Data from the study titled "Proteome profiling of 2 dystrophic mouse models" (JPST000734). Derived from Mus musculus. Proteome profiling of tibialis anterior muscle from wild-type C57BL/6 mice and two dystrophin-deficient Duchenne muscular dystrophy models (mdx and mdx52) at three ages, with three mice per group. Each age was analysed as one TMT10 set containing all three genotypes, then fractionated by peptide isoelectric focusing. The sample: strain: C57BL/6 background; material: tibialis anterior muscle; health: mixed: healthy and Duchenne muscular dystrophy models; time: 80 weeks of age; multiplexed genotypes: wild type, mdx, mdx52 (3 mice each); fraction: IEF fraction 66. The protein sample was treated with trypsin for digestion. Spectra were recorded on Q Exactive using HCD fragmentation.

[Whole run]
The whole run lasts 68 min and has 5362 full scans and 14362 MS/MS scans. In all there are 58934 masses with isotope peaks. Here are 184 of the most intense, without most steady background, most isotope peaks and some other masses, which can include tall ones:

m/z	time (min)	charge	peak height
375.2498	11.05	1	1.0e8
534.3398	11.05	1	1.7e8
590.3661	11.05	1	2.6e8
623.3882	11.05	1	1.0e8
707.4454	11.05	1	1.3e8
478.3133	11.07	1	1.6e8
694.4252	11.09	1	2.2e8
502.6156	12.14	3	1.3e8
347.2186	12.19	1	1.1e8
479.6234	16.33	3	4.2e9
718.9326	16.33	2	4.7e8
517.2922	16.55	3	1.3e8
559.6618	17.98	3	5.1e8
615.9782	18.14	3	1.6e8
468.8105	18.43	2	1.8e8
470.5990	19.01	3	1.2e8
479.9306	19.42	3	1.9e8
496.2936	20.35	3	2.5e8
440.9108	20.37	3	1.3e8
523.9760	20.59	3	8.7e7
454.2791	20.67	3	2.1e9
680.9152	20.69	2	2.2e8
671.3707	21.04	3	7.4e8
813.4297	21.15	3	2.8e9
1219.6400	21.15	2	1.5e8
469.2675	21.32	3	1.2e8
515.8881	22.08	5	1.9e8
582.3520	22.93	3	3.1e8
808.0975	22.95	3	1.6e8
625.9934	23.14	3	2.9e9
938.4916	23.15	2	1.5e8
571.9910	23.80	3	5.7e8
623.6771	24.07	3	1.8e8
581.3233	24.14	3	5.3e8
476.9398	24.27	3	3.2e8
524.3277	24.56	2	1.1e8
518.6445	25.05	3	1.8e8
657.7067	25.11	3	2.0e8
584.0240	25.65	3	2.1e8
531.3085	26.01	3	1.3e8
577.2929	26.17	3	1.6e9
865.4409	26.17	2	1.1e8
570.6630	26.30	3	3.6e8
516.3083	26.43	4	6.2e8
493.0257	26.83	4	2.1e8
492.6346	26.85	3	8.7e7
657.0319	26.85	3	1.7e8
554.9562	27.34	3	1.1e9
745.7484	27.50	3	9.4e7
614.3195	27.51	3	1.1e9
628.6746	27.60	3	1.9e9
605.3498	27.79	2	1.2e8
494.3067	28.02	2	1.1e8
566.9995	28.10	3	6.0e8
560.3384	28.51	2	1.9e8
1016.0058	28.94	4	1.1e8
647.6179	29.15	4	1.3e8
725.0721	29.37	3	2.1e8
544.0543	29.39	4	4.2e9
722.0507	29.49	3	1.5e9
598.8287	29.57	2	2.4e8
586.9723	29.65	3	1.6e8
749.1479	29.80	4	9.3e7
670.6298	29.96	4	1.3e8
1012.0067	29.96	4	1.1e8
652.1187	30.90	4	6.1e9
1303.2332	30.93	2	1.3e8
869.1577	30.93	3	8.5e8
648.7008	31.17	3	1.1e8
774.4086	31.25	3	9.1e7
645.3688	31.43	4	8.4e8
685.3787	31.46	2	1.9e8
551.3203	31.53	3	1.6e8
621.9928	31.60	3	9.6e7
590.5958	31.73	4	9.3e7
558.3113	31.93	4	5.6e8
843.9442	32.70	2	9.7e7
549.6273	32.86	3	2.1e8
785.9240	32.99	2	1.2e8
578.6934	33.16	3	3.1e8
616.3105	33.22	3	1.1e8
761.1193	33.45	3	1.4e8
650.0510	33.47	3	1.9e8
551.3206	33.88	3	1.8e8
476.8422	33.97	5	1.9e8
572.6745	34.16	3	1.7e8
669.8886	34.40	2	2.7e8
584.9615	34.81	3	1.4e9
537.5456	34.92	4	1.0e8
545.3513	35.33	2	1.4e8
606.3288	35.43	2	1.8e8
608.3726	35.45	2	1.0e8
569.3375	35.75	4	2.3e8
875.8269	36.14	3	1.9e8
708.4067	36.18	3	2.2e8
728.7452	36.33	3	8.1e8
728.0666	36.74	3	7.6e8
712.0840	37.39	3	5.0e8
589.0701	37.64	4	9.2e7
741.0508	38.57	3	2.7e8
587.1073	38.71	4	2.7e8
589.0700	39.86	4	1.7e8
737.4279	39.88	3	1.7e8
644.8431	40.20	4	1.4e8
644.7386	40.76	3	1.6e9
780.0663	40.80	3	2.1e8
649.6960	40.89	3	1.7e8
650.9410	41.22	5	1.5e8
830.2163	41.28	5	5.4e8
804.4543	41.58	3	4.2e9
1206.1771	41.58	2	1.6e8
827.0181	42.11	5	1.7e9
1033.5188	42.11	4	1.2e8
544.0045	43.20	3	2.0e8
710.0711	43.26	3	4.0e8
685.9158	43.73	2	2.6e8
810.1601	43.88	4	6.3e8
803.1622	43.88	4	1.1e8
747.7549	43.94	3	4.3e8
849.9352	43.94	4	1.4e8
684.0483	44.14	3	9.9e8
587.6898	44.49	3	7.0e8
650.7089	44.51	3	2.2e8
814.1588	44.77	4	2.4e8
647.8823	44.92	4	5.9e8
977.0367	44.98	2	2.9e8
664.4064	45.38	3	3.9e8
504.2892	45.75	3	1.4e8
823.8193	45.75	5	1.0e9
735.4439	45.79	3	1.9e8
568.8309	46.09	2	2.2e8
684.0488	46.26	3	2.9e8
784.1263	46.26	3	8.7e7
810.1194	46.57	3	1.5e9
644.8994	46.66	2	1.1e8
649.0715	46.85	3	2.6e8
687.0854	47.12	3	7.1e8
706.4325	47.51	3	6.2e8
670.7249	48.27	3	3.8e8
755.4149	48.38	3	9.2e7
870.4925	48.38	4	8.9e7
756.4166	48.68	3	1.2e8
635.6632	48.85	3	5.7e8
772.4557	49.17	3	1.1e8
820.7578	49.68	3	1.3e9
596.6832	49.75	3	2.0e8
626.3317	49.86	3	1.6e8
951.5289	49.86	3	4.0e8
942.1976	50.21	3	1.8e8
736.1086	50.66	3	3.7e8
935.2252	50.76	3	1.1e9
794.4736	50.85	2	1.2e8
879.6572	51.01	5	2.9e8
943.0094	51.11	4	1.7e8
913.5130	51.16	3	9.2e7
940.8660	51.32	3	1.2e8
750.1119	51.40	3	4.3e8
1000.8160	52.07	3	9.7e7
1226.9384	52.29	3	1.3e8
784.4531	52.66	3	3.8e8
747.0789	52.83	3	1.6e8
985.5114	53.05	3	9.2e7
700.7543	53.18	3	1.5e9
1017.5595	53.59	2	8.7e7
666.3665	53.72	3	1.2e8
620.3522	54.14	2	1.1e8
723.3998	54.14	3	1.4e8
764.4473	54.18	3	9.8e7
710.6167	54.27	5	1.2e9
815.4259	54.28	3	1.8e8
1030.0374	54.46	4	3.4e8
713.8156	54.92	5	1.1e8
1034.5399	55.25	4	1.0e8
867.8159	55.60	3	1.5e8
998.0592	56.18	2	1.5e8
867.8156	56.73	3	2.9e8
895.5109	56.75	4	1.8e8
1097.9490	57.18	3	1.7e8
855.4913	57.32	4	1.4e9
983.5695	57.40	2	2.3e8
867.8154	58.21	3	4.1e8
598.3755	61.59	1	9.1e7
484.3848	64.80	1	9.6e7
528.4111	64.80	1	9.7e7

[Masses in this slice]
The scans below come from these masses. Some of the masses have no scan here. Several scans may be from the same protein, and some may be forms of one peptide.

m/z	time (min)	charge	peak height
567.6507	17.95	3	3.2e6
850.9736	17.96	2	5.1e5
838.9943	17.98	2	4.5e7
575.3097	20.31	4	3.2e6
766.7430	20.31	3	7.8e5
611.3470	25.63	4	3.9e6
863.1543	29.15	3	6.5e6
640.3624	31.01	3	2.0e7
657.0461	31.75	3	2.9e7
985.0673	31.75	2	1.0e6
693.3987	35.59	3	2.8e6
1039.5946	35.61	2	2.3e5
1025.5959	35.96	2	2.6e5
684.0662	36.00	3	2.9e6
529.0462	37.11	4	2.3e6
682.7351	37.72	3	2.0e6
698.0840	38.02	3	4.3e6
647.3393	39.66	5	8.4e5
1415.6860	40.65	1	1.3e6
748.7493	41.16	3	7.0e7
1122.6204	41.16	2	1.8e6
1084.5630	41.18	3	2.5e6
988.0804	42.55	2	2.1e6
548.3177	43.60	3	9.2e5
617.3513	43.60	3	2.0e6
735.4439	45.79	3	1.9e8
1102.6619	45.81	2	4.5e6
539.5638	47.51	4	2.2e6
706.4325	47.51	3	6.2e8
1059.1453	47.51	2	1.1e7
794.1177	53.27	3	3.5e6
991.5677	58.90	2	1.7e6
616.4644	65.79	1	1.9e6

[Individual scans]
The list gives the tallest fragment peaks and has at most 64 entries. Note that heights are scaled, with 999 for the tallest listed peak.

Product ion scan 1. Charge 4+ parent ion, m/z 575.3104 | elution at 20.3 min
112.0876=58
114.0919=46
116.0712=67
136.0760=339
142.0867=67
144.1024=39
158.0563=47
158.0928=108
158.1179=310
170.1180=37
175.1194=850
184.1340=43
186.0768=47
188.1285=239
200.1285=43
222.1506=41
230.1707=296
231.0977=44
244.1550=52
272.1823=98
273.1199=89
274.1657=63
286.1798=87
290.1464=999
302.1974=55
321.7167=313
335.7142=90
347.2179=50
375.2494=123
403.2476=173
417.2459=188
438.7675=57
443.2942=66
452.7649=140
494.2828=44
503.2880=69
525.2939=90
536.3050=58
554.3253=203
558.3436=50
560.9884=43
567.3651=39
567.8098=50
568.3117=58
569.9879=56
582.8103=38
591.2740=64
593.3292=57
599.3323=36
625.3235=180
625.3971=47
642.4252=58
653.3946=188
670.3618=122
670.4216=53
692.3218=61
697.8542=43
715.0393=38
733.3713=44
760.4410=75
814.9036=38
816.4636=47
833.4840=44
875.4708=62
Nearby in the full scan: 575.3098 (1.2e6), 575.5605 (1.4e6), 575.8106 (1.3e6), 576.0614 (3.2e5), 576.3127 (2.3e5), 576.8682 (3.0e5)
Ranking:
  [TMT6plex]-RGQVYATEDK[TMT6plex]TSVDDR - 0.99
Fragment ions: 175.1194 y1, 290.1464 y2, 591.2740 y5, 692.3218 y6, 525.2939 y7^2+, 582.8103 y8^2+, 697.8542 y10^2+, 733.3713 y11^2+, 814.9036 y12^2+, 443.2942 b2, 222.1506 b2^2+, 286.1798 b3^2+, 670.4216 b4, 335.7142 b4^2+, 833.4840 b5, 417.2459 b5^2+, 452.7649 b6^2+, 503.2880 b7^2+, 567.8098 b8^2+, 625.3235 b9^2+, 536.3050 b10^3+, 569.9879 b11^3+, 670.3618 b14^3+, 158.0928 y1-NH3, 273.1199 y2-NH3, 554.3253 b3-NH3, 653.3946 b4-NH3, 816.4636 b5-NH3, 494.2828 b7-H2O^2+, 642.4252 a4, 231.0977 int. TE, 112.0876 imm. R-NH3, 136.0760 imm. Y, 230.1707 tag ion, 568.3117 b8^2+ iso1

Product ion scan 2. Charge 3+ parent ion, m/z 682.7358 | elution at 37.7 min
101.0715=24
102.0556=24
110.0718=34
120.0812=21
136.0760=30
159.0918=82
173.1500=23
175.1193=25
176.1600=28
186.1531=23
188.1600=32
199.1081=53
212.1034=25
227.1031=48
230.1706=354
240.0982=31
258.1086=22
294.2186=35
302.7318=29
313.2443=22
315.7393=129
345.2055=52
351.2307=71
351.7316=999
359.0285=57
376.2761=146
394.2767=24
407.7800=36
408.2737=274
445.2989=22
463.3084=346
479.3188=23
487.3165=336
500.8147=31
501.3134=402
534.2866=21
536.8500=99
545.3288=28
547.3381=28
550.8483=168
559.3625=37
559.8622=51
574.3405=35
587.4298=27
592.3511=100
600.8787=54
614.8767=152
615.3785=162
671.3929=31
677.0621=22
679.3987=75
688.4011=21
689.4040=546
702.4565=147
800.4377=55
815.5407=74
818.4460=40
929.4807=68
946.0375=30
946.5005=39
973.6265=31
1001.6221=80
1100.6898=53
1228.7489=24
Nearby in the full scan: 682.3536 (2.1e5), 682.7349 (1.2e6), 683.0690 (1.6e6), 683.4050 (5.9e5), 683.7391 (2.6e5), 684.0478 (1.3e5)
Ranking:
  [TMT6plex]-K[TMT6plex]DIWVQEPESK[TMT6plex] - 0.99
Fragment ions: 376.2761 y1, 463.3084 y2, 592.3511 y3, 689.4040 y4, 345.2055 y4^2+, 818.4460 y5, 946.5005 y6, 587.4298 b1, 294.2186 b1^2+, 702.4565 b2, 351.7316 b2^2+, 815.5407 b3, 408.2737 b3^2+, 1001.6221 b4, 501.3134 b4^2+, 1100.6898 b5, 550.8483 b5^2+, 1228.7489 b6, 614.8767 b6^2+, 679.3987 b7^2+, 445.2989 y2-H2O, 574.3405 y3-H2O, 671.3929 y4-H2O, 800.4377 y5-H2O, 929.4807 y6-NH3, 973.6265 a4, 677.0621 precursor-NH3^3+, 199.1081 int. EP-CO, 227.1031 int. EP, 240.0982 int. QE-H2O, 258.1086 int. QE, 101.0715 imm. Q, 102.0556 imm. E, 159.0918 imm. W, 230.1706 tag ion, 615.3785 b6^2+ iso1

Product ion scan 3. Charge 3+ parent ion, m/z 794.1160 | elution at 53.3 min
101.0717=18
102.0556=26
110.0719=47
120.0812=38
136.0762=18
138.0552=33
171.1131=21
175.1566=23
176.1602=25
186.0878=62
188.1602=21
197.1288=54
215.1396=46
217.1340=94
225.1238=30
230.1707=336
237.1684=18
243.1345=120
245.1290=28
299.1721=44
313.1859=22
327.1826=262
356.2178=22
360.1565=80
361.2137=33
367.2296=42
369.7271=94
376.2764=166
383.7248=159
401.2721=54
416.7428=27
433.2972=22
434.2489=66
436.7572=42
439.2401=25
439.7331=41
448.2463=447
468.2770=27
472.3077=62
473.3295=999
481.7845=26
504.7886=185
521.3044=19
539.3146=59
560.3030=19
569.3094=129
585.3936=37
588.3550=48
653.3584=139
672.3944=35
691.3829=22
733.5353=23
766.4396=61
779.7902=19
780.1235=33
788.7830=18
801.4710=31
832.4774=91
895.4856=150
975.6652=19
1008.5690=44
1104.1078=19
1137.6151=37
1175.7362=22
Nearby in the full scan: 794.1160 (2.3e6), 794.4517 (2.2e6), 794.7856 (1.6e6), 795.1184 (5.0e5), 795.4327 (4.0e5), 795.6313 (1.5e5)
Ranking:
  [TMT6plex]-HTANLELELGQLPFDPK[TMT6plex] - 0.99
Fragment ions: 376.2764 y1, 473.3295 y2, 237.1684 y2^2+, 588.3550 y3, 832.4774 y5, 416.7428 y5^2+, 367.2296 b1, 468.2770 b2, 539.3146 b3, 653.3584 b4, 327.1826 b4^2+, 766.4396 b5, 383.7248 b5^2+, 895.4856 b6, 448.2463 b6^2+, 1008.5690 b7, 504.7886 b7^2+, 1137.6151 b8, 569.3094 b8^2+, 521.3044 b3-H2O, 439.2401 b6-H2O^2+, 439.7331 b6-NH3^2+, 560.3030 b8-H2O^2+, 171.1131 int. LG, 186.0878 int. AN, 215.1396 int. LE-CO, 217.1340 int. PF-CO, 225.1238 int. LE-H2O, 243.1345 int. LE, 245.1290 int. PF, 299.1721 int. ANL, 356.2178 int. LEL, 360.1565 int. PFD, 101.0717 imm. Q, 102.0556 imm. E, 110.0719 imm. H, 120.0812 imm. F, 230.1707 tag ion

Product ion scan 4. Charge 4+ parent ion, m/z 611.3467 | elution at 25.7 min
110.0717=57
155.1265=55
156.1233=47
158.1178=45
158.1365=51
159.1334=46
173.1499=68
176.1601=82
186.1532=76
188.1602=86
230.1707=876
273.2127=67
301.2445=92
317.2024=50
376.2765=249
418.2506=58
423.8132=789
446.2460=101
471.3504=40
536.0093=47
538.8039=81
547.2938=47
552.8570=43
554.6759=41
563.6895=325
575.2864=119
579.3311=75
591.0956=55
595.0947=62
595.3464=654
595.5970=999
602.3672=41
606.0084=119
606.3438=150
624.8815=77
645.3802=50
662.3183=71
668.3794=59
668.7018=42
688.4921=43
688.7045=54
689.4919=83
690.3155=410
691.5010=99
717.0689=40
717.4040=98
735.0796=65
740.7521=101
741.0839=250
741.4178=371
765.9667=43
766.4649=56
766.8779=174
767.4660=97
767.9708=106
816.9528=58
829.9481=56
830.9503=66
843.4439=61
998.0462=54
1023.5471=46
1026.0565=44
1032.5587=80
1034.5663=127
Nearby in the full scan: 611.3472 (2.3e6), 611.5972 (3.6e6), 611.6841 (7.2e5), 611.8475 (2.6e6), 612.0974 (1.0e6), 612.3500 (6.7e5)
Ranking:
  [TMT6plex]-SEEDM[Oxidation]K[TMT6plex]GSE[Methyl]DLK[TMT6plex]K[TMT6plex] - 0.75
  [TMT6plex]-SEEDM[Oxidation]K[TMT6plex]GSED[Methyl]LK[TMT6plex]K[TMT6plex] - 0.15
Localization is not certain.
Fragment ions (best match): 376.2765 y1, 423.8132 y3^2+, 552.8570 y5^2+, 624.8815 y7^2+, 536.0093 y8^3+, 317.2024 b1, 446.2460 b2, 575.2864 b3, 690.3155 b4, 418.2506 a2, 547.2938 a3, 662.3183 a4, 595.3464 precursor-CH4SO^4+, 645.3802 int. K[TMT6plex]GSE[Methyl], 230.1707 tag ion, 595.5970 precursor-CH4SO^4+ iso1

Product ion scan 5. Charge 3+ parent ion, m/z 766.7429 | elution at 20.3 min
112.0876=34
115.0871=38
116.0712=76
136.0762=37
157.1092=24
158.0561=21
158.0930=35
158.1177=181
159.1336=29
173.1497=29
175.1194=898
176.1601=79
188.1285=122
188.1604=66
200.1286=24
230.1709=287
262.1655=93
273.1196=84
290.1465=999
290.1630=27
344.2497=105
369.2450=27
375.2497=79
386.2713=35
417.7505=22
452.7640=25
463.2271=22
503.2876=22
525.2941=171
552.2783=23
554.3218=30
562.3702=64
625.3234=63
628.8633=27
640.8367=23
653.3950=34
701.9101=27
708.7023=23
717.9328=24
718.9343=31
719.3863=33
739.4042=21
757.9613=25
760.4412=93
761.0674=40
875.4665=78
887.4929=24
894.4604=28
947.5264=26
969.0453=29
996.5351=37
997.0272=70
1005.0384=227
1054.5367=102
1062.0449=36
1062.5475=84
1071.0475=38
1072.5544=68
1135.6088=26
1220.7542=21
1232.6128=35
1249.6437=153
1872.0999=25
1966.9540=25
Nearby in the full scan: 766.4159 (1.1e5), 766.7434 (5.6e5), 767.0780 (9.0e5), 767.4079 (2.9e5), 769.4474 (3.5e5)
The same neutral mass as scan 1, in a different charge state and at about the same time. Recurring here: that scan's b6^2+, b7^2+, b9^2+, y1, y2 and y7^2+.
Ranking:
  [TMT6plex]-RGQVYATEDK[TMT6plex]TSVDDR - 0.90
Fragment ions: 175.1194 y1, 290.1465 y2, 525.2941 y7^2+, 386.2713 b1, 452.7640 b6^2+, 503.2876 b7^2+, 1249.6437 b9, 625.3234 b9^2+, 947.5264 b13^2+, 1005.0384 b14^2+, 1062.5475 b15^2+, 157.1092 y1-H2O, 158.0930 y1-NH3, 273.1196 y2-NH3, 554.3218 b3-NH3, 653.3950 b4-NH3, 887.4929 b6-NH3, 1232.6128 b9-NH3, 996.5351 b14-NH3^2+, 761.0674 precursor-NH3^3+, 112.0876 imm. R-NH3, 136.0762 imm. Y, 230.1709 tag ion

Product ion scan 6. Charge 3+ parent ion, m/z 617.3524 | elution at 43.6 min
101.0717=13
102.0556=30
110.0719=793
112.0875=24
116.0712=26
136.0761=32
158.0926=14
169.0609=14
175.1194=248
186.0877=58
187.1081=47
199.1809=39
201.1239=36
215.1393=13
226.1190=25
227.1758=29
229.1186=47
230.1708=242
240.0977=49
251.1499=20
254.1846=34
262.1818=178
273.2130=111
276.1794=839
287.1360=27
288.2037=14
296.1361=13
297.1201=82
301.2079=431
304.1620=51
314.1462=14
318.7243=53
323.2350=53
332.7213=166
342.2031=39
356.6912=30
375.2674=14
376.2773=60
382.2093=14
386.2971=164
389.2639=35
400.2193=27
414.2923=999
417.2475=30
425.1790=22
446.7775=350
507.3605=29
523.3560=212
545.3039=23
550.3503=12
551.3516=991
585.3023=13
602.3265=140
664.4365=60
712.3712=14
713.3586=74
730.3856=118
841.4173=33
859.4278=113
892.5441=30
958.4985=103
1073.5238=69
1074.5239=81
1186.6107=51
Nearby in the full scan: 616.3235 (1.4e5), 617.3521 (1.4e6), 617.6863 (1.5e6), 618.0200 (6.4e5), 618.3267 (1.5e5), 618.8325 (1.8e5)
Ranking:
  [TMT6plex]-AIHILDVEQGQLER - 0.99
Fragment ions: 175.1194 y1, 304.1620 y2, 417.2475 y3, 545.3039 y4, 602.3265 y5, 730.3856 y6, 859.4278 y7, 958.4985 y8, 1073.5238 y9, 1186.6107 y10, 301.2079 b1, 414.2923 b2, 551.3516 b3, 276.1794 b3^2+, 664.4365 b4, 332.7213 b4^2+, 389.2639 b5^2+, 892.5441 b6, 446.7775 b6^2+, 158.0926 y1-NH3, 287.1360 y2-NH3, 400.2193 y3-NH3, 585.3023 y5-NH3, 712.3712 y6-H2O, 713.3586 y6-NH3, 356.6912 y6-H2O^2+, 841.4173 y7-H2O, 273.2130 a1, 386.2971 a2, 523.3560 a3, 186.0877 int. QG, 199.1809 int. IL-CO, 201.1239 int. LD-CO, 227.1758 int. IL, 229.1186 int. LD, 251.1499 int. IH, 314.1462 int. QGQ, 342.2031 int. ILD, 101.0717 imm. Q, 102.0556 imm. E, 110.0719 imm. H, 112.0875 imm. R-NH3, 230.1708 tag ion, 1074.5239 y9 iso1

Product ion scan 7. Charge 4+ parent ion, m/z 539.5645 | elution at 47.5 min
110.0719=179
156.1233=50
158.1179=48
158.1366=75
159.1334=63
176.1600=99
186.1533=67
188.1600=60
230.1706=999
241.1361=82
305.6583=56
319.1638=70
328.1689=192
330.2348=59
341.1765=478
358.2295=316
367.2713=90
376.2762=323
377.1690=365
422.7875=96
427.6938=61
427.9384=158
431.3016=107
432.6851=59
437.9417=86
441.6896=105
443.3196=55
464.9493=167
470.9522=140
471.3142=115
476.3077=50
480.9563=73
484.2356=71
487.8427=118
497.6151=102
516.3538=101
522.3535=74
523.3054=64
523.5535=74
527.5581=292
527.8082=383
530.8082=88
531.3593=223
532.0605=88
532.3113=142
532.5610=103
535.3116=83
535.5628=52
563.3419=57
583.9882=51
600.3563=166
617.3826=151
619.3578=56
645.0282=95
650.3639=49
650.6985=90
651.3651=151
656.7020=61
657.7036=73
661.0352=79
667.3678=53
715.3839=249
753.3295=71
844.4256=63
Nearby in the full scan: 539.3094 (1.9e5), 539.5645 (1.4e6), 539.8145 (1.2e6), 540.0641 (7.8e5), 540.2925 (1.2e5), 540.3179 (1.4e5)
Ranking: unassigned

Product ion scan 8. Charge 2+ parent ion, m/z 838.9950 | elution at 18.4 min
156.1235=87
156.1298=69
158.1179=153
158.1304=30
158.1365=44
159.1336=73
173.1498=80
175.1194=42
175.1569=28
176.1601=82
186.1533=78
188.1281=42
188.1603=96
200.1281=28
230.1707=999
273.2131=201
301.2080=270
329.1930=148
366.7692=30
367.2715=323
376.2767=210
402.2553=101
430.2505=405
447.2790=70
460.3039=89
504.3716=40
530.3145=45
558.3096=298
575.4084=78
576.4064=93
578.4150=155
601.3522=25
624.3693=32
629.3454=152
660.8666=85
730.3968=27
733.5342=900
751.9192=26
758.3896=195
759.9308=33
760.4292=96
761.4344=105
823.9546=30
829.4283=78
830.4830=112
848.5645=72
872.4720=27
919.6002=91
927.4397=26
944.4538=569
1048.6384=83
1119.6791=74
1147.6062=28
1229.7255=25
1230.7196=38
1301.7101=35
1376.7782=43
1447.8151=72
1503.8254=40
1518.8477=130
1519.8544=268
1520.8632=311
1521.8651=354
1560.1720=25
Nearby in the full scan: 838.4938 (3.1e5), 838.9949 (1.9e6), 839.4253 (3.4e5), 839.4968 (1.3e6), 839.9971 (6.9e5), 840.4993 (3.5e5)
Ranking:
  [TMT6plex]-AEQAEADK[TMT6plex]K[TMT6plex] - 0.99
Fragment ions: 376.2767 y1, 733.5342 y2, 848.5645 y3, 919.6002 y4, 460.3039 y4^2+, 1048.6384 y5, 1119.6791 y6, 624.3693 y7^2+, 1376.7782 y8, 301.2080 b1, 430.2505 b2, 558.3096 b3, 629.3454 b4, 758.3896 b5, 829.4283 b6, 944.4538 b7, 1301.7101 b8, 1229.7255 y7-H2O, 1230.7196 y7-NH3, 273.2131 a1, 402.2553 a2, 530.3145 a3, 601.3522 a4, 730.3968 a5, 830.4830 precursor-NH3^2+, 230.1707 tag ion

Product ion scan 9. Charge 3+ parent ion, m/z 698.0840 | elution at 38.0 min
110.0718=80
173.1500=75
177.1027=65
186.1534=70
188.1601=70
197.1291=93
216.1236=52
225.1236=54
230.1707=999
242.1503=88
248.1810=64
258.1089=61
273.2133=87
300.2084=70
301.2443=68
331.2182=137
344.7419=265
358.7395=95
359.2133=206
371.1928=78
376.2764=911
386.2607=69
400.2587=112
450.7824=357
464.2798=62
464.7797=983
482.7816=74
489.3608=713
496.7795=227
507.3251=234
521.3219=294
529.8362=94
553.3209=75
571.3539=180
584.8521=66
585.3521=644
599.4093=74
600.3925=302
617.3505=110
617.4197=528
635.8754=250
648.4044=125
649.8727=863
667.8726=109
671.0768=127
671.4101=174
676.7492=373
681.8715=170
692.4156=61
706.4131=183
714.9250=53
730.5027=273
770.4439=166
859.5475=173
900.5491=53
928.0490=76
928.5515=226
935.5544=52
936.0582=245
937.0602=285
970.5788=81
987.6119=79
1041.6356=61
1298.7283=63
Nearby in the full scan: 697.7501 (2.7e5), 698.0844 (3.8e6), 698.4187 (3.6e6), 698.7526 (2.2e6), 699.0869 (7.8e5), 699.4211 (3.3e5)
Ranking:
  [TMT6plex]-EK[TMT6plex]M[Oxidation]ELQEIQLK[TMT6plex] - 0.50
  [TMT6plex]-EK[TMT6plex]M[Oxidation]EIQEIQLK[TMT6plex] - 0.50
The sequence fits with Ile and with Leu.
Fragment ions (best match): 376.2764 y1, 489.3608 y2, 617.4197 y3, 730.5027 y4, 859.5475 y5, 987.6119 y6, 359.2133 b1, 358.7395 b2^2+, 496.7795 b4^2+, 553.3209 b5^2+, 617.3505 b6^2+, 681.8715 b7^2+, 599.4093 y3-H2O, 600.3925 y3-NH3, 970.5788 y6-NH3, 928.5515 b4-CH4SO, 1041.6356 b5-CH4SO, 331.2182 a1, 676.7492 precursor-CH4SO^3+, 371.1928 int. ELQ, 230.1707 tag ion

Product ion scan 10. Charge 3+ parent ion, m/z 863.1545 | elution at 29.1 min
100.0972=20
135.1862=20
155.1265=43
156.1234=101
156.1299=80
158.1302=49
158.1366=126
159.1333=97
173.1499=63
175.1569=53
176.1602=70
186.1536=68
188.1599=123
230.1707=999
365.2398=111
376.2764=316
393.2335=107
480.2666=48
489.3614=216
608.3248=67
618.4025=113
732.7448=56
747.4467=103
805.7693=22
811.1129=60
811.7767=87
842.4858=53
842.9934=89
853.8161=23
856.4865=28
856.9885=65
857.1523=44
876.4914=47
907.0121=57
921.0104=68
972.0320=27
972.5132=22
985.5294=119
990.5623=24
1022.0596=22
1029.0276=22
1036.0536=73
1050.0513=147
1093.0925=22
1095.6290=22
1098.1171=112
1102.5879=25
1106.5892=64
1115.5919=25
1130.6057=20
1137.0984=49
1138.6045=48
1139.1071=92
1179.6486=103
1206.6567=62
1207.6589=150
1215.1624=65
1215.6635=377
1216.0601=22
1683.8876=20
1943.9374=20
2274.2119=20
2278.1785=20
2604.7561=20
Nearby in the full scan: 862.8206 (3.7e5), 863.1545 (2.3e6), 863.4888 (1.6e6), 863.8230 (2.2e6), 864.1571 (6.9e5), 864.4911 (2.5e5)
Ranking:
  [TMT6plex]-YSQK[TMT6plex]ED[Dehydrated]K[TMT6plex]YEEEIK[TMT6plex] - 0.75
  [TMT6plex]-YSQK[TMT6plex]E[Dehydrated]DK[TMT6plex]YEEEIK[TMT6plex] - 0.10
Localization is not certain.
Fragment ions (best match): 376.2764 y1, 489.3614 y2, 618.4025 y3, 747.4467 y4, 876.4914 y5, 990.5623 y10^2+, 1098.1171 y12^2+, 393.2335 b1, 480.2666 b2, 608.3248 b3, 856.4865 b8^2+, 921.0104 b9^2+, 985.5294 b10^2+, 1050.0513 b11^2+, 1106.5892 b12^2+, 365.2398 a1, 857.1523 precursor-H2O^3+, 230.1707 tag ion

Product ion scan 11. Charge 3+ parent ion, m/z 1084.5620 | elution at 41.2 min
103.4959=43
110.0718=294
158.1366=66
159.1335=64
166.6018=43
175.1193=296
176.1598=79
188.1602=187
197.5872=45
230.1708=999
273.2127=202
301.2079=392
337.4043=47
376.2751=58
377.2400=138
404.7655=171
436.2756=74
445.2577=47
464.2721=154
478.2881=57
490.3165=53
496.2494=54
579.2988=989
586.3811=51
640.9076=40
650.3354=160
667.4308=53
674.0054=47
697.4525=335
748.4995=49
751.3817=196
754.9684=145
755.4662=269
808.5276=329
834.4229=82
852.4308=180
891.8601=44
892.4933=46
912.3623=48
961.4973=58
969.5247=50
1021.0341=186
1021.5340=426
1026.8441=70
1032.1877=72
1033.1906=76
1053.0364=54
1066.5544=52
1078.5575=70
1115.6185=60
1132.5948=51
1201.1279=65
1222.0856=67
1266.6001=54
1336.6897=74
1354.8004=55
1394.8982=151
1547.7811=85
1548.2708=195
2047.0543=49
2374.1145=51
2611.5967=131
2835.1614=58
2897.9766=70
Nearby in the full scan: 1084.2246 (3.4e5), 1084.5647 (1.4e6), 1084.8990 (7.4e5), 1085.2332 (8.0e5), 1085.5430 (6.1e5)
Ranking:
  [TMT6plex]-AYDATTHFETTC[Carbamidomethyl]DDIK[TMT6plex]DIYK[TMT6plex]R isolated at M+1 - 0.99
Fragment ions: 175.1193 y1, 808.5276 y4, 404.7655 y4^2+, 640.9076 y6^2+, 697.4525 y7^2+, 754.9684 y8^2+, 892.4933 y10^2+, 1336.6897 y18^2+, 301.2079 b1, 464.2721 b2, 579.2988 b3, 650.3354 b4, 751.3817 b5, 852.4308 b6, 1222.0856 b17^2+, 834.4229 b6-H2O, 273.2127 a1, 436.2756 a2, 1078.5575 precursor-NH3^3+, 586.3811 int. DIK[TMT6plex], 110.0718 imm. H, 230.1708 tag ion, 755.4662 y8^2+ iso1

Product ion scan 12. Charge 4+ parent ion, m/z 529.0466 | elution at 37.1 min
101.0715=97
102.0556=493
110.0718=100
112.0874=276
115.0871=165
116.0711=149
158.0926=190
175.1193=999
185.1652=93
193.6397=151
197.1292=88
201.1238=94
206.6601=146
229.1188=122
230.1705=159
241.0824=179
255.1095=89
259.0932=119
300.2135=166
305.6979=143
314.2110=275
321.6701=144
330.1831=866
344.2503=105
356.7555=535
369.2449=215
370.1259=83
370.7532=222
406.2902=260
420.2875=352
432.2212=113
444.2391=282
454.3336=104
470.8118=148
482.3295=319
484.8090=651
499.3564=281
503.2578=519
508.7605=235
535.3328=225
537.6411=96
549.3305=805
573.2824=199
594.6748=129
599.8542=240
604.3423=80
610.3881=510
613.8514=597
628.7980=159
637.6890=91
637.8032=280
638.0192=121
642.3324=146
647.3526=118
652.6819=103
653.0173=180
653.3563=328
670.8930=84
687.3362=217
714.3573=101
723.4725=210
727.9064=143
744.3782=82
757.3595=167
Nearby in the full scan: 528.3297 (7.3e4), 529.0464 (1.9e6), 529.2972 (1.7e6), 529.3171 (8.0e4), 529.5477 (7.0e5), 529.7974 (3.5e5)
Ranking:
  [TMT6plex]-RIQLVEEELDRAQER - 0.99
Fragment ions: 175.1193 y1, 432.2212 y3, 503.2578 y4, 330.1831 y5^2+, 444.2391 y7^2+, 508.7605 y8^2+, 573.2824 y9^2+, 637.8032 y10^2+, 687.3362 y11^2+, 193.6397 b1^2+, 499.3564 b2, 314.2110 b3^2+, 370.7532 b4^2+, 420.2875 b5^2+, 484.8090 b6^2+, 549.3305 b7^2+, 613.8514 b8^2+, 727.9064 b10^2+, 537.6411 b11^3+, 158.0926 y1-NH3, 642.3324 y5-NH3, 321.6701 y5-NH3^2+, 757.3595 y6-NH3, 628.7980 y10-H2O^2+, 482.3295 b2-NH3, 610.3881 b3-NH3, 305.6979 b3-NH3^2+, 723.4725 b4-NH3, 201.1238 int. VE-CO, 229.1188 int. VE, 241.0824 int. EE-H2O, 259.0932 int. EE, 101.0715 imm. Q, 102.0556 imm. E, 112.0874 imm. R-NH3, 230.1705 tag ion

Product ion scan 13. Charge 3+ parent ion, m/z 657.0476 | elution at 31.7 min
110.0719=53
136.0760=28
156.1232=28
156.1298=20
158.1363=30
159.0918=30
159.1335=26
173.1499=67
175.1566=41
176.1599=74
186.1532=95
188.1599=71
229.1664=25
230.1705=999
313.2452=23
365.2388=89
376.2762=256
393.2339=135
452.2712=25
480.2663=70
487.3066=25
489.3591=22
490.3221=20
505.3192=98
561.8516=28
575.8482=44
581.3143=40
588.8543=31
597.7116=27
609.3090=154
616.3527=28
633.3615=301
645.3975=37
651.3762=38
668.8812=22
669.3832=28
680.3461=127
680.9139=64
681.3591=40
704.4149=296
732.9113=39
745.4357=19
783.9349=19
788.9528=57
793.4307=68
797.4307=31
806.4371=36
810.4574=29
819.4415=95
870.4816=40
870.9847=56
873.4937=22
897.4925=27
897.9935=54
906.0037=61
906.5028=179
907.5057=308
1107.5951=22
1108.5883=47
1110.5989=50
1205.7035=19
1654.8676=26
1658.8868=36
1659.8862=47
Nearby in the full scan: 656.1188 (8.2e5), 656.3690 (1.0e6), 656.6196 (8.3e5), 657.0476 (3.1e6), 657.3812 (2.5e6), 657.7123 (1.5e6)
Ranking:
  [TMT6plex]-YSEALK[TMT6plex]DAQEK[TMT6plex] - 0.99
Fragment ions: 376.2762 y1, 505.3192 y2, 704.4149 y4, 819.4415 y5, 588.8543 y6^2+, 645.3975 y7^2+, 680.9139 y8^2+, 745.4357 y9^2+, 788.9528 y10^2+, 393.2339 b1, 480.2663 b2, 609.3090 b3, 680.3461 b4, 793.4307 b5, 575.8482 b6^2+, 633.3615 b7^2+, 668.8812 b8^2+, 732.9113 b9^2+, 797.4307 b10^2+, 487.3066 y2-H2O, 616.3527 y3-NH3, 365.2388 a1, 452.2712 a2, 581.3143 a3, 651.3762 precursor-NH3^3+, 136.0760 imm. Y, 230.1705 tag ion, 669.3832 b8^2+ iso1

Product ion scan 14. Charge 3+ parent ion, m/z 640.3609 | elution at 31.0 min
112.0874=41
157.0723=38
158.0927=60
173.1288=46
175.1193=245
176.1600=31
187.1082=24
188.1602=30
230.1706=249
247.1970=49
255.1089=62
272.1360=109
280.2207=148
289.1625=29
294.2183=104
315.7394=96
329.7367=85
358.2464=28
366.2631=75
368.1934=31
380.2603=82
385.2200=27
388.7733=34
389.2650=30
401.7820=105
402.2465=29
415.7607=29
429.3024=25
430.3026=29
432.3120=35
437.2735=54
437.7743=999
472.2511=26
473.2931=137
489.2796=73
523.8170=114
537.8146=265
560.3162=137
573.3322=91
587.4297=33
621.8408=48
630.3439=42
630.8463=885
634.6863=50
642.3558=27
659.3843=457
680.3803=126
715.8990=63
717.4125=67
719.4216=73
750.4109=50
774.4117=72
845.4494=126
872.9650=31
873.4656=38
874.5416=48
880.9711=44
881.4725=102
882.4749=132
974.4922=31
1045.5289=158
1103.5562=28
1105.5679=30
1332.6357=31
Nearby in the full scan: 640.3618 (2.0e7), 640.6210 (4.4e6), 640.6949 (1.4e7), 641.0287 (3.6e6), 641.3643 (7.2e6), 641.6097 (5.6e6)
Ranking:
  [TMT6plex]-K[TMT6plex]ATDAEADVASLNR - 0.99
Fragment ions: 175.1193 y1, 289.1625 y2, 402.2465 y3, 489.2796 y4, 560.3162 y5, 659.3843 y6, 774.4117 y7, 845.4494 y8, 974.4922 y9, 1045.5289 y10, 1332.6357 y13, 587.4297 b1, 294.2183 b1^2+, 329.7367 b2^2+, 380.2603 b3^2+, 874.5416 b4, 437.7743 b4^2+, 473.2931 b5^2+, 537.8146 b6^2+, 573.3322 b7^2+, 630.8463 b8^2+, 680.3803 b9^2+, 715.8990 b10^2+, 158.0927 y1-NH3, 272.1360 y2-NH3, 385.2200 y3-NH3, 472.2511 y4-NH3, 642.3558 y6-NH3, 621.8408 b8-H2O^2+, 750.4109 b11-H2O^2+, 634.6863 precursor-NH3^3+, 112.0874 imm. R-NH3, 230.1706 tag ion

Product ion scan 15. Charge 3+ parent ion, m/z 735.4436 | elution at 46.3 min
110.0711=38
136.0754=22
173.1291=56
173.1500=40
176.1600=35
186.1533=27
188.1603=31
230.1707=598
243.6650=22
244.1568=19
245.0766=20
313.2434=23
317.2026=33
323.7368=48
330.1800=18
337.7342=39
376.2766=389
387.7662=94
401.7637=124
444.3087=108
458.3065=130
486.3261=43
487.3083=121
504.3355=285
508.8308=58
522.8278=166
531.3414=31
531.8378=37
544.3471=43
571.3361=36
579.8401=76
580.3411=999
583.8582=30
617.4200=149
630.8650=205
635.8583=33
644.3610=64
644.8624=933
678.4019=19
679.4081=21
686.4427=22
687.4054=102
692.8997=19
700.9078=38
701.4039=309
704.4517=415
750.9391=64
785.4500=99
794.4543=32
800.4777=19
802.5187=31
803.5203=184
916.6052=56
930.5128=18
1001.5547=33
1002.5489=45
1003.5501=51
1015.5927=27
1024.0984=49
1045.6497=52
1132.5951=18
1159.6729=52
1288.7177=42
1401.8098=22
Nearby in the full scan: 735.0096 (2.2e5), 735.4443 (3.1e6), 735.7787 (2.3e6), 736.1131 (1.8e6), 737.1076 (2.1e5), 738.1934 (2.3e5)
Ranking:
  [TMT6plex]-SK[TMT6plex]QLEDELVSLQK[TMT6plex] - 0.99
Fragment ions: 376.2766 y1, 504.3355 y2, 617.4200 y3, 704.4517 y4, 803.5203 y5, 916.6052 y6, 1045.6497 y7, 317.2026 b1, 337.7342 b2^2+, 802.5187 b3, 401.7637 b3^2+, 458.3065 b4^2+, 522.8278 b5^2+, 1159.6729 b6, 580.3411 b6^2+, 1288.7177 b7, 644.8624 b7^2+, 1401.8098 b8, 701.4039 b8^2+, 750.9391 b9^2+, 794.4543 b10^2+, 486.3261 y2-H2O, 487.3083 y2-NH3, 244.1568 y2-NH3^2+, 686.4427 y4-H2O, 571.3361 b6-H2O^2+, 635.8583 b7-H2O^2+, 785.4500 b10-H2O^2+, 245.0766 int. ED, 230.1707 tag ion

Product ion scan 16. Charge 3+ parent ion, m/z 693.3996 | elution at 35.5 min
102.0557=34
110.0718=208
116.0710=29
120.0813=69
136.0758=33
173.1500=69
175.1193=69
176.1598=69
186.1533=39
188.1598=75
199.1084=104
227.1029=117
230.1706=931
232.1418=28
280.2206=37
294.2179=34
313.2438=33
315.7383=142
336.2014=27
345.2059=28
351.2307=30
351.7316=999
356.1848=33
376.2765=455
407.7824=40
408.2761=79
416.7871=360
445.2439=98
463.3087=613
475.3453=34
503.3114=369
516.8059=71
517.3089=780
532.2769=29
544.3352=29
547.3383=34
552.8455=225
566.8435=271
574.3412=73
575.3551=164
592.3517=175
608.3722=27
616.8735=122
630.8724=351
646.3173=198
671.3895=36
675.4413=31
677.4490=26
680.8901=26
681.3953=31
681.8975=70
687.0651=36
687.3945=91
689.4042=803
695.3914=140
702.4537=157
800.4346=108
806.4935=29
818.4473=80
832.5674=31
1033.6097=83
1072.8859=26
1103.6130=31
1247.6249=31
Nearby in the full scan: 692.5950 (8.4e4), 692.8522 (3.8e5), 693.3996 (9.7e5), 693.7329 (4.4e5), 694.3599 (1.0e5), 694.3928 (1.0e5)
Relative to scan 2, this peptide measures about 31.99 Da heavier. Recurring here: scan 2's b2^2+, b3^2+, y1, y2, y3, y4, y4^2+ and y5. Moved by the same mass, divided by the ion's charge: that scan's b4 to 1033.6097, b4^2+ to 517.3089, b5^2+ to 566.8435, b6^2+ to 630.8724, b7^2+ to 695.3914.
Ranking:
  [TMT6plex]-K[TMT6plex]DIW[Dioxidation]VQEPESK[TMT6plex] - 0.90
Fragment ions: 376.2765 y1, 463.3087 y2, 592.3517 y3, 689.4042 y4, 345.2059 y4^2+, 818.4473 y5, 294.2179 b1^2+, 702.4537 b2, 351.7316 b2^2+, 408.2761 b3^2+, 1033.6097 b4, 517.3089 b4^2+, 566.8435 b5^2+, 630.8724 b6^2+, 695.3914 b7^2+, 574.3412 y3-H2O, 671.3895 y4-H2O, 336.2014 y4-H2O^2+, 800.4346 y5-H2O, 687.3945 precursor-H2O^3+, 199.1084 int. EP-CO, 227.1029 int. EP, 102.0557 imm. E, 230.1706 tag ion

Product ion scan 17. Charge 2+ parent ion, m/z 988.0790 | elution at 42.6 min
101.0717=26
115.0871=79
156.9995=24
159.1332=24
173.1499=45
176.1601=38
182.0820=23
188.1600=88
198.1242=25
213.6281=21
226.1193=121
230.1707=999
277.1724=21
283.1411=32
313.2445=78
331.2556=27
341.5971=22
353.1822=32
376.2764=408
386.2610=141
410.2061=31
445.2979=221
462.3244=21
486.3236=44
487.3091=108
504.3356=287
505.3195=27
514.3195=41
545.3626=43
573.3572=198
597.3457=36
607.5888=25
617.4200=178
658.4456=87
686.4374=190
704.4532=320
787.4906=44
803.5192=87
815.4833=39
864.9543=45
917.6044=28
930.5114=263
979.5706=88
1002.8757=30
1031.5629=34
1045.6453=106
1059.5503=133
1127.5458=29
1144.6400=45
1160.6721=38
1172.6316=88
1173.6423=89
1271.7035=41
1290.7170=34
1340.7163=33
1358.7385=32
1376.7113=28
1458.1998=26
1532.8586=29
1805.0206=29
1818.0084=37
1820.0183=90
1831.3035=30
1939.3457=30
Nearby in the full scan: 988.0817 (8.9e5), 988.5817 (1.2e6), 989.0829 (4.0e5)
Compared with scan 15, the neutral mass is about 229.17 Da lighter. The peaks in common include scan 15's y1, y2, y3, y4, y5 and y7. Shifted by that mass: that scan's b3 to 573.3572, b6 to 930.5114, b7 to 1059.5503, b8 to 1172.6316.
Ranking:
  SK[TMT6plex]QLEDELVSLQK[TMT6plex] - 0.99
Fragment ions: 376.2764 y1, 504.3356 y2, 617.4200 y3, 704.4532 y4, 803.5192 y5, 1045.6453 y7, 1160.6721 y8, 445.2979 b2, 573.3572 b3, 686.4374 b4, 815.4833 b5, 930.5114 b6, 1059.5503 b7, 1172.6316 b8, 1271.7035 b9, 1358.7385 b10, 486.3236 y2-H2O, 487.3091 y2-NH3, 514.3195 y7-H2O^2+, 1340.7163 b10-H2O, 545.3626 a3, 658.4456 a4, 787.4906 a5, 1031.5629 a7, 1144.6400 a8, 979.5706 precursor-NH3^2+, 101.0717 imm. Q, 230.1707 tag ion, 1173.6423 b8 iso1

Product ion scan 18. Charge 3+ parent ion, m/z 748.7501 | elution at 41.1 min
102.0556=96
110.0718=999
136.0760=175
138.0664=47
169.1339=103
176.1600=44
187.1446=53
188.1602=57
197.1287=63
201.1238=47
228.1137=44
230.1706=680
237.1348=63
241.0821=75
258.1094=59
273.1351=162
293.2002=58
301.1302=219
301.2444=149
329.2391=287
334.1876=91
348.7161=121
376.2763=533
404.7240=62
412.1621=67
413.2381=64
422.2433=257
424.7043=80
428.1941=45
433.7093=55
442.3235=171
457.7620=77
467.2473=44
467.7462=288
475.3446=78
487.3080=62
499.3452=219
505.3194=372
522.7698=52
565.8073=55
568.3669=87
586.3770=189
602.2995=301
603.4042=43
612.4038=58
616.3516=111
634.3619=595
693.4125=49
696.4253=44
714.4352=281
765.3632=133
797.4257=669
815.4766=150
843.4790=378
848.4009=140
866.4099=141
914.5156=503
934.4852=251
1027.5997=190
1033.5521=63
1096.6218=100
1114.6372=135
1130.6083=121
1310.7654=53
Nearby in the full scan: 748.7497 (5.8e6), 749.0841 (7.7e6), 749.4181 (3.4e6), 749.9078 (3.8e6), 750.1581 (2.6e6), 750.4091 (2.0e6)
Ranking:
  [TMT6plex]-VLGSQEALSPVHYEEK[TMT6plex] - 0.99
Fragment ions: 376.2763 y1, 505.3194 y2, 634.3619 y3, 797.4257 y4, 934.4852 y5, 467.7462 y5^2+, 1033.5521 y6, 1130.6083 y7, 565.8073 y7^2+, 329.2391 b1, 442.3235 b2, 499.3452 b3, 586.3770 b4, 714.4352 b5, 843.4790 b6, 914.5156 b7, 1027.5997 b8, 1114.6372 b9, 1310.7654 b11, 487.3080 y2-H2O, 616.3516 y3-H2O, 568.3669 b4-H2O, 696.4253 b5-H2O, 1096.6218 b9-H2O, 301.2444 a1, 169.1339 int. PV-CO, 197.1287 int. PV, 201.1238 int. LS, 237.1348 int. VH, 258.1094 int. QE, 273.1351 int. HY-CO, 301.1302 int. HY, 334.1876 int. PVH, 102.0556 imm. E, 110.0718 imm. H, 136.0760 imm. Y, 230.1706 tag ion
Likely co-fragmented peptide: [TMT6plex]-DAGEYTITATNPFGTK[TMT6plex]EEHVK[TMT6plex] (4+, m/z 749.66): 475.3446 y2, 602.2995 b4, 612.4038 y3, 765.3632 b5, 866.4099 b6

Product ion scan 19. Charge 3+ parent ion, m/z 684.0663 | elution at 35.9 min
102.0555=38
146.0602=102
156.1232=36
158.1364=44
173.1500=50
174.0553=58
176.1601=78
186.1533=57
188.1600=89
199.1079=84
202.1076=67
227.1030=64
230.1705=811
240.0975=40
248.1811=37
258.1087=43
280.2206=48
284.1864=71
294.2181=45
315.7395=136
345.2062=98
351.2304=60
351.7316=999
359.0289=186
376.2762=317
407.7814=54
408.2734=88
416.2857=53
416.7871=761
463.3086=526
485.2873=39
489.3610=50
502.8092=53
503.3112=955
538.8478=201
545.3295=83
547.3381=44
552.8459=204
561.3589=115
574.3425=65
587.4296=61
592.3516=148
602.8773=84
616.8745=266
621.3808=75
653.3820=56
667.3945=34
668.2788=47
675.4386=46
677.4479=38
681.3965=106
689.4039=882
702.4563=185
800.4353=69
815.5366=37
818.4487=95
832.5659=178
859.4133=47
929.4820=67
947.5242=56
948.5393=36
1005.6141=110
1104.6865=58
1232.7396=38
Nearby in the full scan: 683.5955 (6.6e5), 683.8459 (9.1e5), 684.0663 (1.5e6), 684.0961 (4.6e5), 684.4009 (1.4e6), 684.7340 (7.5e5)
Compared with scan 2, this peptide measures about 3.99 Da heavier. Recurring here: that scan's b3, b3^2+, y1, y2, y3, y4, y4^2+ and y5. Shifted by that mass, divided by the ion's charge: that scan's b4 to 1005.6141, b4^2+ to 503.3112, b5 to 1104.6865, b5^2+ to 552.8459, b6 to 1232.7396.
Ranking:
  [TMT6plex]-K[TMT6plex]DIW[Trp->Kynurenin]VQEPESK[TMT6plex] - 0.90
Fragment ions: 376.2762 y1, 463.3086 y2, 592.3516 y3, 689.4039 y4, 345.2062 y4^2+, 818.4487 y5, 587.4296 b1, 294.2181 b1^2+, 702.4563 b2, 351.7316 b2^2+, 815.5366 b3, 408.2734 b3^2+, 1005.6141 b4, 503.3112 b4^2+, 1104.6865 b5, 552.8459 b5^2+, 1232.7396 b6, 616.8745 b6^2+, 681.3965 b7^2+, 574.3425 y3-H2O, 800.4353 y5-H2O, 929.4820 y6-NH3, 199.1079 int. EP-CO, 227.1030 int. EP, 240.0975 int. QE-H2O, 258.1087 int. QE, 102.0555 imm. E, 230.1705 tag ion

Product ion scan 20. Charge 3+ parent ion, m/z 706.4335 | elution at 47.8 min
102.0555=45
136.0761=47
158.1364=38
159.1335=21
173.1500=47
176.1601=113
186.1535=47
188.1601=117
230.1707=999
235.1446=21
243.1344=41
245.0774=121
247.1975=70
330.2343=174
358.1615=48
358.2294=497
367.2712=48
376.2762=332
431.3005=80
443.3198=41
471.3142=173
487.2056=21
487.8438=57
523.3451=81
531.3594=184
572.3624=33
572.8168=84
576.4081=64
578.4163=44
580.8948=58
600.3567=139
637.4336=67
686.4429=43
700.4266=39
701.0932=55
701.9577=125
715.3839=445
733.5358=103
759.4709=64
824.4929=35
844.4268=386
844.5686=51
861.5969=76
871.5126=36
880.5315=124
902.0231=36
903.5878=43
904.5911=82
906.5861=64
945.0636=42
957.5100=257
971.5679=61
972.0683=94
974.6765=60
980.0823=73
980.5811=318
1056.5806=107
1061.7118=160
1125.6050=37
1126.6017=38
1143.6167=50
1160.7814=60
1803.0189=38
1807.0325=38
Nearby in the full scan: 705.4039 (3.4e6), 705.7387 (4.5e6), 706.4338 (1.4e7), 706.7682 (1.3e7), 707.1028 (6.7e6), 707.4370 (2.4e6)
Ranking:
  [TMT6plex]-QLEDELVSLQK[TMT6plex]K[TMT6plex] - 0.99
Fragment ions: 376.2762 y1, 733.5358 y2, 367.2712 y2^2+, 861.5969 y3, 431.3005 y3^2+, 974.6765 y4, 487.8438 y4^2+, 1061.7118 y5, 531.3594 y5^2+, 1160.7814 y6, 580.8948 y6^2+, 637.4336 y7^2+, 701.9577 y8^2+, 759.4709 y9^2+, 880.5315 y11^2+, 358.2294 b1, 471.3142 b2, 600.3567 b3, 715.3839 b4, 844.4268 b5, 957.5100 b6, 1056.5806 b7, 1143.6167 b8, 871.5126 b11^2+, 844.5686 y3-NH3, 1125.6050 b8-H2O, 330.2343 a1, 443.3198 a2, 572.3624 a3, 700.4266 precursor-H2O^3+, 243.1344 int. LE, 245.0774 int. ED, 358.1615 int. LED, 487.2056 int. LEDE, 686.4429 int. SLQK[TMT6plex], 102.0555 imm. E, 230.1707 tag ion, 1126.6017 b8-H2O iso1

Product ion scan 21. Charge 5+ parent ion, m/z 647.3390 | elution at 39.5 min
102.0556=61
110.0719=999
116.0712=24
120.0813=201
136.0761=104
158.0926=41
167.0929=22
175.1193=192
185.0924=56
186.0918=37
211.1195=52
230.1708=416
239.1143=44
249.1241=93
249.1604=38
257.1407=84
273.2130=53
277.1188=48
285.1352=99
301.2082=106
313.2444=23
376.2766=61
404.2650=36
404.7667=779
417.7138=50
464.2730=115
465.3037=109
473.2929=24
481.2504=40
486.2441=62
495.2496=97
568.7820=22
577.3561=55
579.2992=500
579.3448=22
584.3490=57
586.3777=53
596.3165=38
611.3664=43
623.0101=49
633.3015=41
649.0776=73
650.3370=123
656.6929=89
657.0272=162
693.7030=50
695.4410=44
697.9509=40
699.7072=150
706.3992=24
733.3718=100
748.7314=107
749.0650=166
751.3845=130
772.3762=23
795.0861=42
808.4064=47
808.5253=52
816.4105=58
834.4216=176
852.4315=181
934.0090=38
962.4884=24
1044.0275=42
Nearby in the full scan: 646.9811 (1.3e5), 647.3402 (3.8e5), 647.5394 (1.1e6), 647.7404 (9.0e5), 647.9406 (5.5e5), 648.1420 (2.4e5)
Ranking:
  [TMT6plex]-AYDATTHFETTC[Carbamidomethyl]D[Dehydrated]DIK[TMT6plex]DIYK[TMT6plex]R - 0.30
  [TMT6plex]-AYDATTHFETTC[Carbamidomethyl]DD[Dehydrated]IK[TMT6plex]DIYK[TMT6plex]R - 0.30
  [TMT6plex]-AYDATTHFETTC[Carbamidomethyl]DDIK[TMT6plex]D[Dehydrated]IYK[TMT6plex]R - 0.25
Localization is not certain.
Fragment ions (best match): 175.1193 y1, 695.4410 y3, 808.5253 y4, 404.7667 y4^2+, 465.3037 y7^3+, 934.0090 y11^2+, 623.0101 y11^3+, 656.6929 y12^3+, 699.7072 y13^3+, 748.7314 y14^3+, 301.2082 b1, 464.2730 b2, 579.2992 b3, 650.3370 b4, 751.3845 b5, 852.4315 b6, 495.2496 b7^2+, 568.7820 b8^2+, 633.3015 b9^2+, 158.0926 y1-NH3, 733.3718 b5-H2O, 834.4216 b6-H2O, 486.2441 b7-H2O^2+, 273.2130 a1, 211.1195 int. TH-CO, 239.1143 int. TH, 249.1241 int. FE-CO, 257.1407 int. HF-CO, 277.1188 int. FE, 285.1352 int. HF, 473.2929 int. K[TMT6plex]D, 586.3777 int. DIK[TMT6plex], 102.0556 imm. E, 110.0719 imm. H, 120.0813 imm. F, 136.0761 imm. Y, 230.1708 tag ion, 657.0272 y12^3+ iso1, 749.0650 y14^3+ iso1

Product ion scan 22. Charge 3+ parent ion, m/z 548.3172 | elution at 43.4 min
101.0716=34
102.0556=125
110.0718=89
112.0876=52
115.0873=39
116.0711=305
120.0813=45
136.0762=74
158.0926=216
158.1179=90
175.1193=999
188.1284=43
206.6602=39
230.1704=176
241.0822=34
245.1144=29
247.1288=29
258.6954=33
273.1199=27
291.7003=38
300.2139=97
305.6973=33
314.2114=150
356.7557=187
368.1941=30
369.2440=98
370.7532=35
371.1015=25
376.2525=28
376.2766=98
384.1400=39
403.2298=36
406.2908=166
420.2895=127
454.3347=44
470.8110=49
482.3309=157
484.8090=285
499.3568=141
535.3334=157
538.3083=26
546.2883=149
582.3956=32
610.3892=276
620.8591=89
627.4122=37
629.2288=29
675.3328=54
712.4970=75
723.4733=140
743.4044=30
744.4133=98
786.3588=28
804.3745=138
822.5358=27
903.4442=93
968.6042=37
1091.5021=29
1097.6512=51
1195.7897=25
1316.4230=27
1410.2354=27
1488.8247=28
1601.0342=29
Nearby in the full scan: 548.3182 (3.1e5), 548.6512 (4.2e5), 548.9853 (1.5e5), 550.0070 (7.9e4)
Relative to scan 12, the neutral mass is about 470.23 Da lighter. Recurring here: that scan's b2, b3^2+, b4^2+, b5^2+, b6^2+ and y1.
Ranking:
  [TMT6plex]-RIQLVEEE[Methyl]LDR - 0.90
Fragment ions: 175.1193 y1, 403.2298 y3, 546.2883 y4, 675.3328 y5, 804.3745 y6, 903.4442 y7, 499.3568 b2, 627.4122 b3, 314.2114 b3^2+, 370.7532 b4^2+, 420.2895 b5^2+, 968.6042 b6, 484.8090 b6^2+, 1097.6512 b7, 620.8591 b8^2+, 158.0926 y1-NH3, 273.1199 y2-NH3, 786.3588 y6-H2O, 482.3309 b2-NH3, 610.3892 b3-NH3, 305.6973 b3-NH3^2+, 723.4733 b4-NH3, 822.5358 b5-NH3, 101.0716 imm. Q, 102.0556 imm. E, 112.0876 imm. R-NH3, 230.1704 tag ion

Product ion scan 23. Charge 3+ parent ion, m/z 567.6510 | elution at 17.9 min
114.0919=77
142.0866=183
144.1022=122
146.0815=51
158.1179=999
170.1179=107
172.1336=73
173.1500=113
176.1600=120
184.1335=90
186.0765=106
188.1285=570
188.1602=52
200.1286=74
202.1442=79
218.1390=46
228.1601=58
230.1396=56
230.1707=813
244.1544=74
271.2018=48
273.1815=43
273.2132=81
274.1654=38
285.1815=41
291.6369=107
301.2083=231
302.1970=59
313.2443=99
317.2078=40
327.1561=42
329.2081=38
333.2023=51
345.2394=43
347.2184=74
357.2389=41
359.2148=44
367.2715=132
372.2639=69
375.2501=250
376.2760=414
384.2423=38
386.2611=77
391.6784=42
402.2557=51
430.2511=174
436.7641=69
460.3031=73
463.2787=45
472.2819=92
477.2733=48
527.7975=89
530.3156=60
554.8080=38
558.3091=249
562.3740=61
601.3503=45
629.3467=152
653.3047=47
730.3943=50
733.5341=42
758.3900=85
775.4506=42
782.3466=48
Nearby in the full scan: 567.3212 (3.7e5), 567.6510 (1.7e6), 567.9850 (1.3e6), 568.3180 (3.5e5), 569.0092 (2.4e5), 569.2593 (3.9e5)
Relative to scan 8, this peptide measures about 23.96 Da heavier. Shared peaks include that scan's b1, b2, b3, b4, y1, y2 and y4^2+. Moved by the same mass: scan 8's b5 to 782.3466.
Ranking:
  [TMT6plex]-AEQAEADK[TMT6plex]K[TMT6plex] with an aluminium ion in place of three protons (+23.958 Da); the site is not settled - 0.90
Fragment ions: 376.2760 y1, 733.5341 y2, 367.2715 y2^2+, 460.3031 y4^2+, 301.2083 b1, 430.2511 b2, 558.3091 b3, 629.3467 b4, 782.3466 b5, 527.7975 y5-H2O^2+, 273.2132 a1, 402.2557 a2, 530.3156 a3, 601.3503 a4, 230.1707 tag ion

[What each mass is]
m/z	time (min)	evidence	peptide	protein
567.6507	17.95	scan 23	[TMT6plex]-AEQAEADK[TMT6plex]K[TMT6plex] with an aluminium ion in place of three protons (+23.958 Da); the site is not settled	Tpm1 (or a close relative)
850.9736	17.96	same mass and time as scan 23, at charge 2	[TMT6plex]-AEQAEADK[TMT6plex]K[TMT6plex] + an aluminium ion in place of three protons (+23.958 Da) (site open)	Tpm1 (or a close relative)
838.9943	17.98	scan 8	[TMT6plex]-AEQAEADK[TMT6plex]K[TMT6plex]	Tpm1 (or a close relative)
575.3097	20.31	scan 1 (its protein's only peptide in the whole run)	[TMT6plex]-RGQVYATEDK[TMT6plex]TSVDDR	Popdc1 (rests on one peptide)
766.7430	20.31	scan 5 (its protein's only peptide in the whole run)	[TMT6plex]-RGQVYATEDK[TMT6plex]TSVDDR	Popdc1 (rests on one peptide)
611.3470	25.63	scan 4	[TMT6plex]-SEEDM[Oxidation]K[TMT6plex]GSE[Methyl]DLK[TMT6plex]K[TMT6plex] (site uncertain)	Mb
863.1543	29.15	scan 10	[TMT6plex]-YSQK[TMT6plex]ED[Dehydrated]K[TMT6plex]YEEEIK[TMT6plex] (site uncertain)	Tpm1 (or a close relative)
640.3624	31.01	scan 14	[TMT6plex]-K[TMT6plex]ATDAEADVASLNR	Tpm1 (or a close relative)
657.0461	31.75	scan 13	[TMT6plex]-YSEALK[TMT6plex]DAQEK[TMT6plex]	Tpm1 (or a close relative)
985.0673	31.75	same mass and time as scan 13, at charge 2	[TMT6plex]-YSEALK[TMT6plex]DAQEK[TMT6plex]	Tpm1 (or a close relative)
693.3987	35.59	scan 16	[TMT6plex]-K[TMT6plex]DIW[Dioxidation]VQEPESK[TMT6plex]	Maoa
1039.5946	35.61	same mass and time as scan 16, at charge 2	[TMT6plex]-K[TMT6plex]DIW[Dioxidation]VQEPESK[TMT6plex]	Maoa
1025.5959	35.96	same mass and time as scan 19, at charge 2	[TMT6plex]-K[TMT6plex]DIW[Trp->Kynurenin]VQEPESK[TMT6plex]	Maoa
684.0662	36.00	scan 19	[TMT6plex]-K[TMT6plex]DIW[Trp->Kynurenin]VQEPESK[TMT6plex]	Maoa
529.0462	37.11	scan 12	[TMT6plex]-RIQLVEEELDRAQER	Tpm1 (or a close relative)
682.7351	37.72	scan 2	[TMT6plex]-K[TMT6plex]DIWVQEPESK[TMT6plex]	Maoa
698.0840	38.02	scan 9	[TMT6plex]-EK[TMT6plex]M[Oxidation]ELQEIQLK[TMT6plex] (I or L uncertain)	Tpm1 (or a close relative)
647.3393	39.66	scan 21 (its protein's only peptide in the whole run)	[TMT6plex]-AYDATTHFETTC[Carbamidomethyl]D[Dehydrated]DIK[TMT6plex]DIYK[TMT6plex]R (site uncertain)	Gdi2 (rests on one peptide)
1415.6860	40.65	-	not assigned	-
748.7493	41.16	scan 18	[TMT6plex]-VLGSQEALSPVHYEEK[TMT6plex]	Maoa
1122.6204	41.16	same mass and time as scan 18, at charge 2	[TMT6plex]-VLGSQEALSPVHYEEK[TMT6plex]	Maoa
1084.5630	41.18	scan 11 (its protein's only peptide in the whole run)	[TMT6plex]-AYDATTHFETTC[Carbamidomethyl]DDIK[TMT6plex]DIYK[TMT6plex]R isolated at M+1	Gdi2 (rests on one peptide)
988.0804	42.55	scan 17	SK[TMT6plex]QLEDELVSLQK[TMT6plex]	Tpm1
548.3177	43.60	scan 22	[TMT6plex]-RIQLVEEE[Methyl]LDR	Tpm1 (or a close relative)
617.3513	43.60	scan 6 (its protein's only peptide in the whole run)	[TMT6plex]-AIHILDVEQGQLER	Wdr55 (rests on one peptide)
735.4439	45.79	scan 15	[TMT6plex]-SK[TMT6plex]QLEDELVSLQK[TMT6plex]	Tpm1
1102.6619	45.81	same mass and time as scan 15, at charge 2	[TMT6plex]-SK[TMT6plex]QLEDELVSLQK[TMT6plex]	Tpm1
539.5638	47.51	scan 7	not assigned	-
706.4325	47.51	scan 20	[TMT6plex]-QLEDELVSLQK[TMT6plex]K[TMT6plex]	Tpm1
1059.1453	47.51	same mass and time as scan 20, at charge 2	[TMT6plex]-QLEDELVSLQK[TMT6plex]K[TMT6plex]	Tpm1
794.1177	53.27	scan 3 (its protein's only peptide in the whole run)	[TMT6plex]-HTANLELELGQLPFDPK[TMT6plex]	Ccpg1 (rests on one peptide)
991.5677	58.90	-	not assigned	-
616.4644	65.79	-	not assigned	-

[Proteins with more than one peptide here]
- Scans 2, 16, 18 and 19: 2 peptides of Amine oxidase [flavin-containing] A (Maoa, Q64133). These scans cover residues 380-395 and 469-479 of its 526 residues.
- Scans 8, 9, 10, 12, 13, 14, 15, 17, 20, 22 and 23: 9 peptides of Tropomyosin alpha-1 chain (Tpm1, P58771). These scans cover residues 22-30, 36-49, 60-70, 77-105, 139-149 and 214-226 of its 284 residues. 7 of the peptides could also come from a close relative.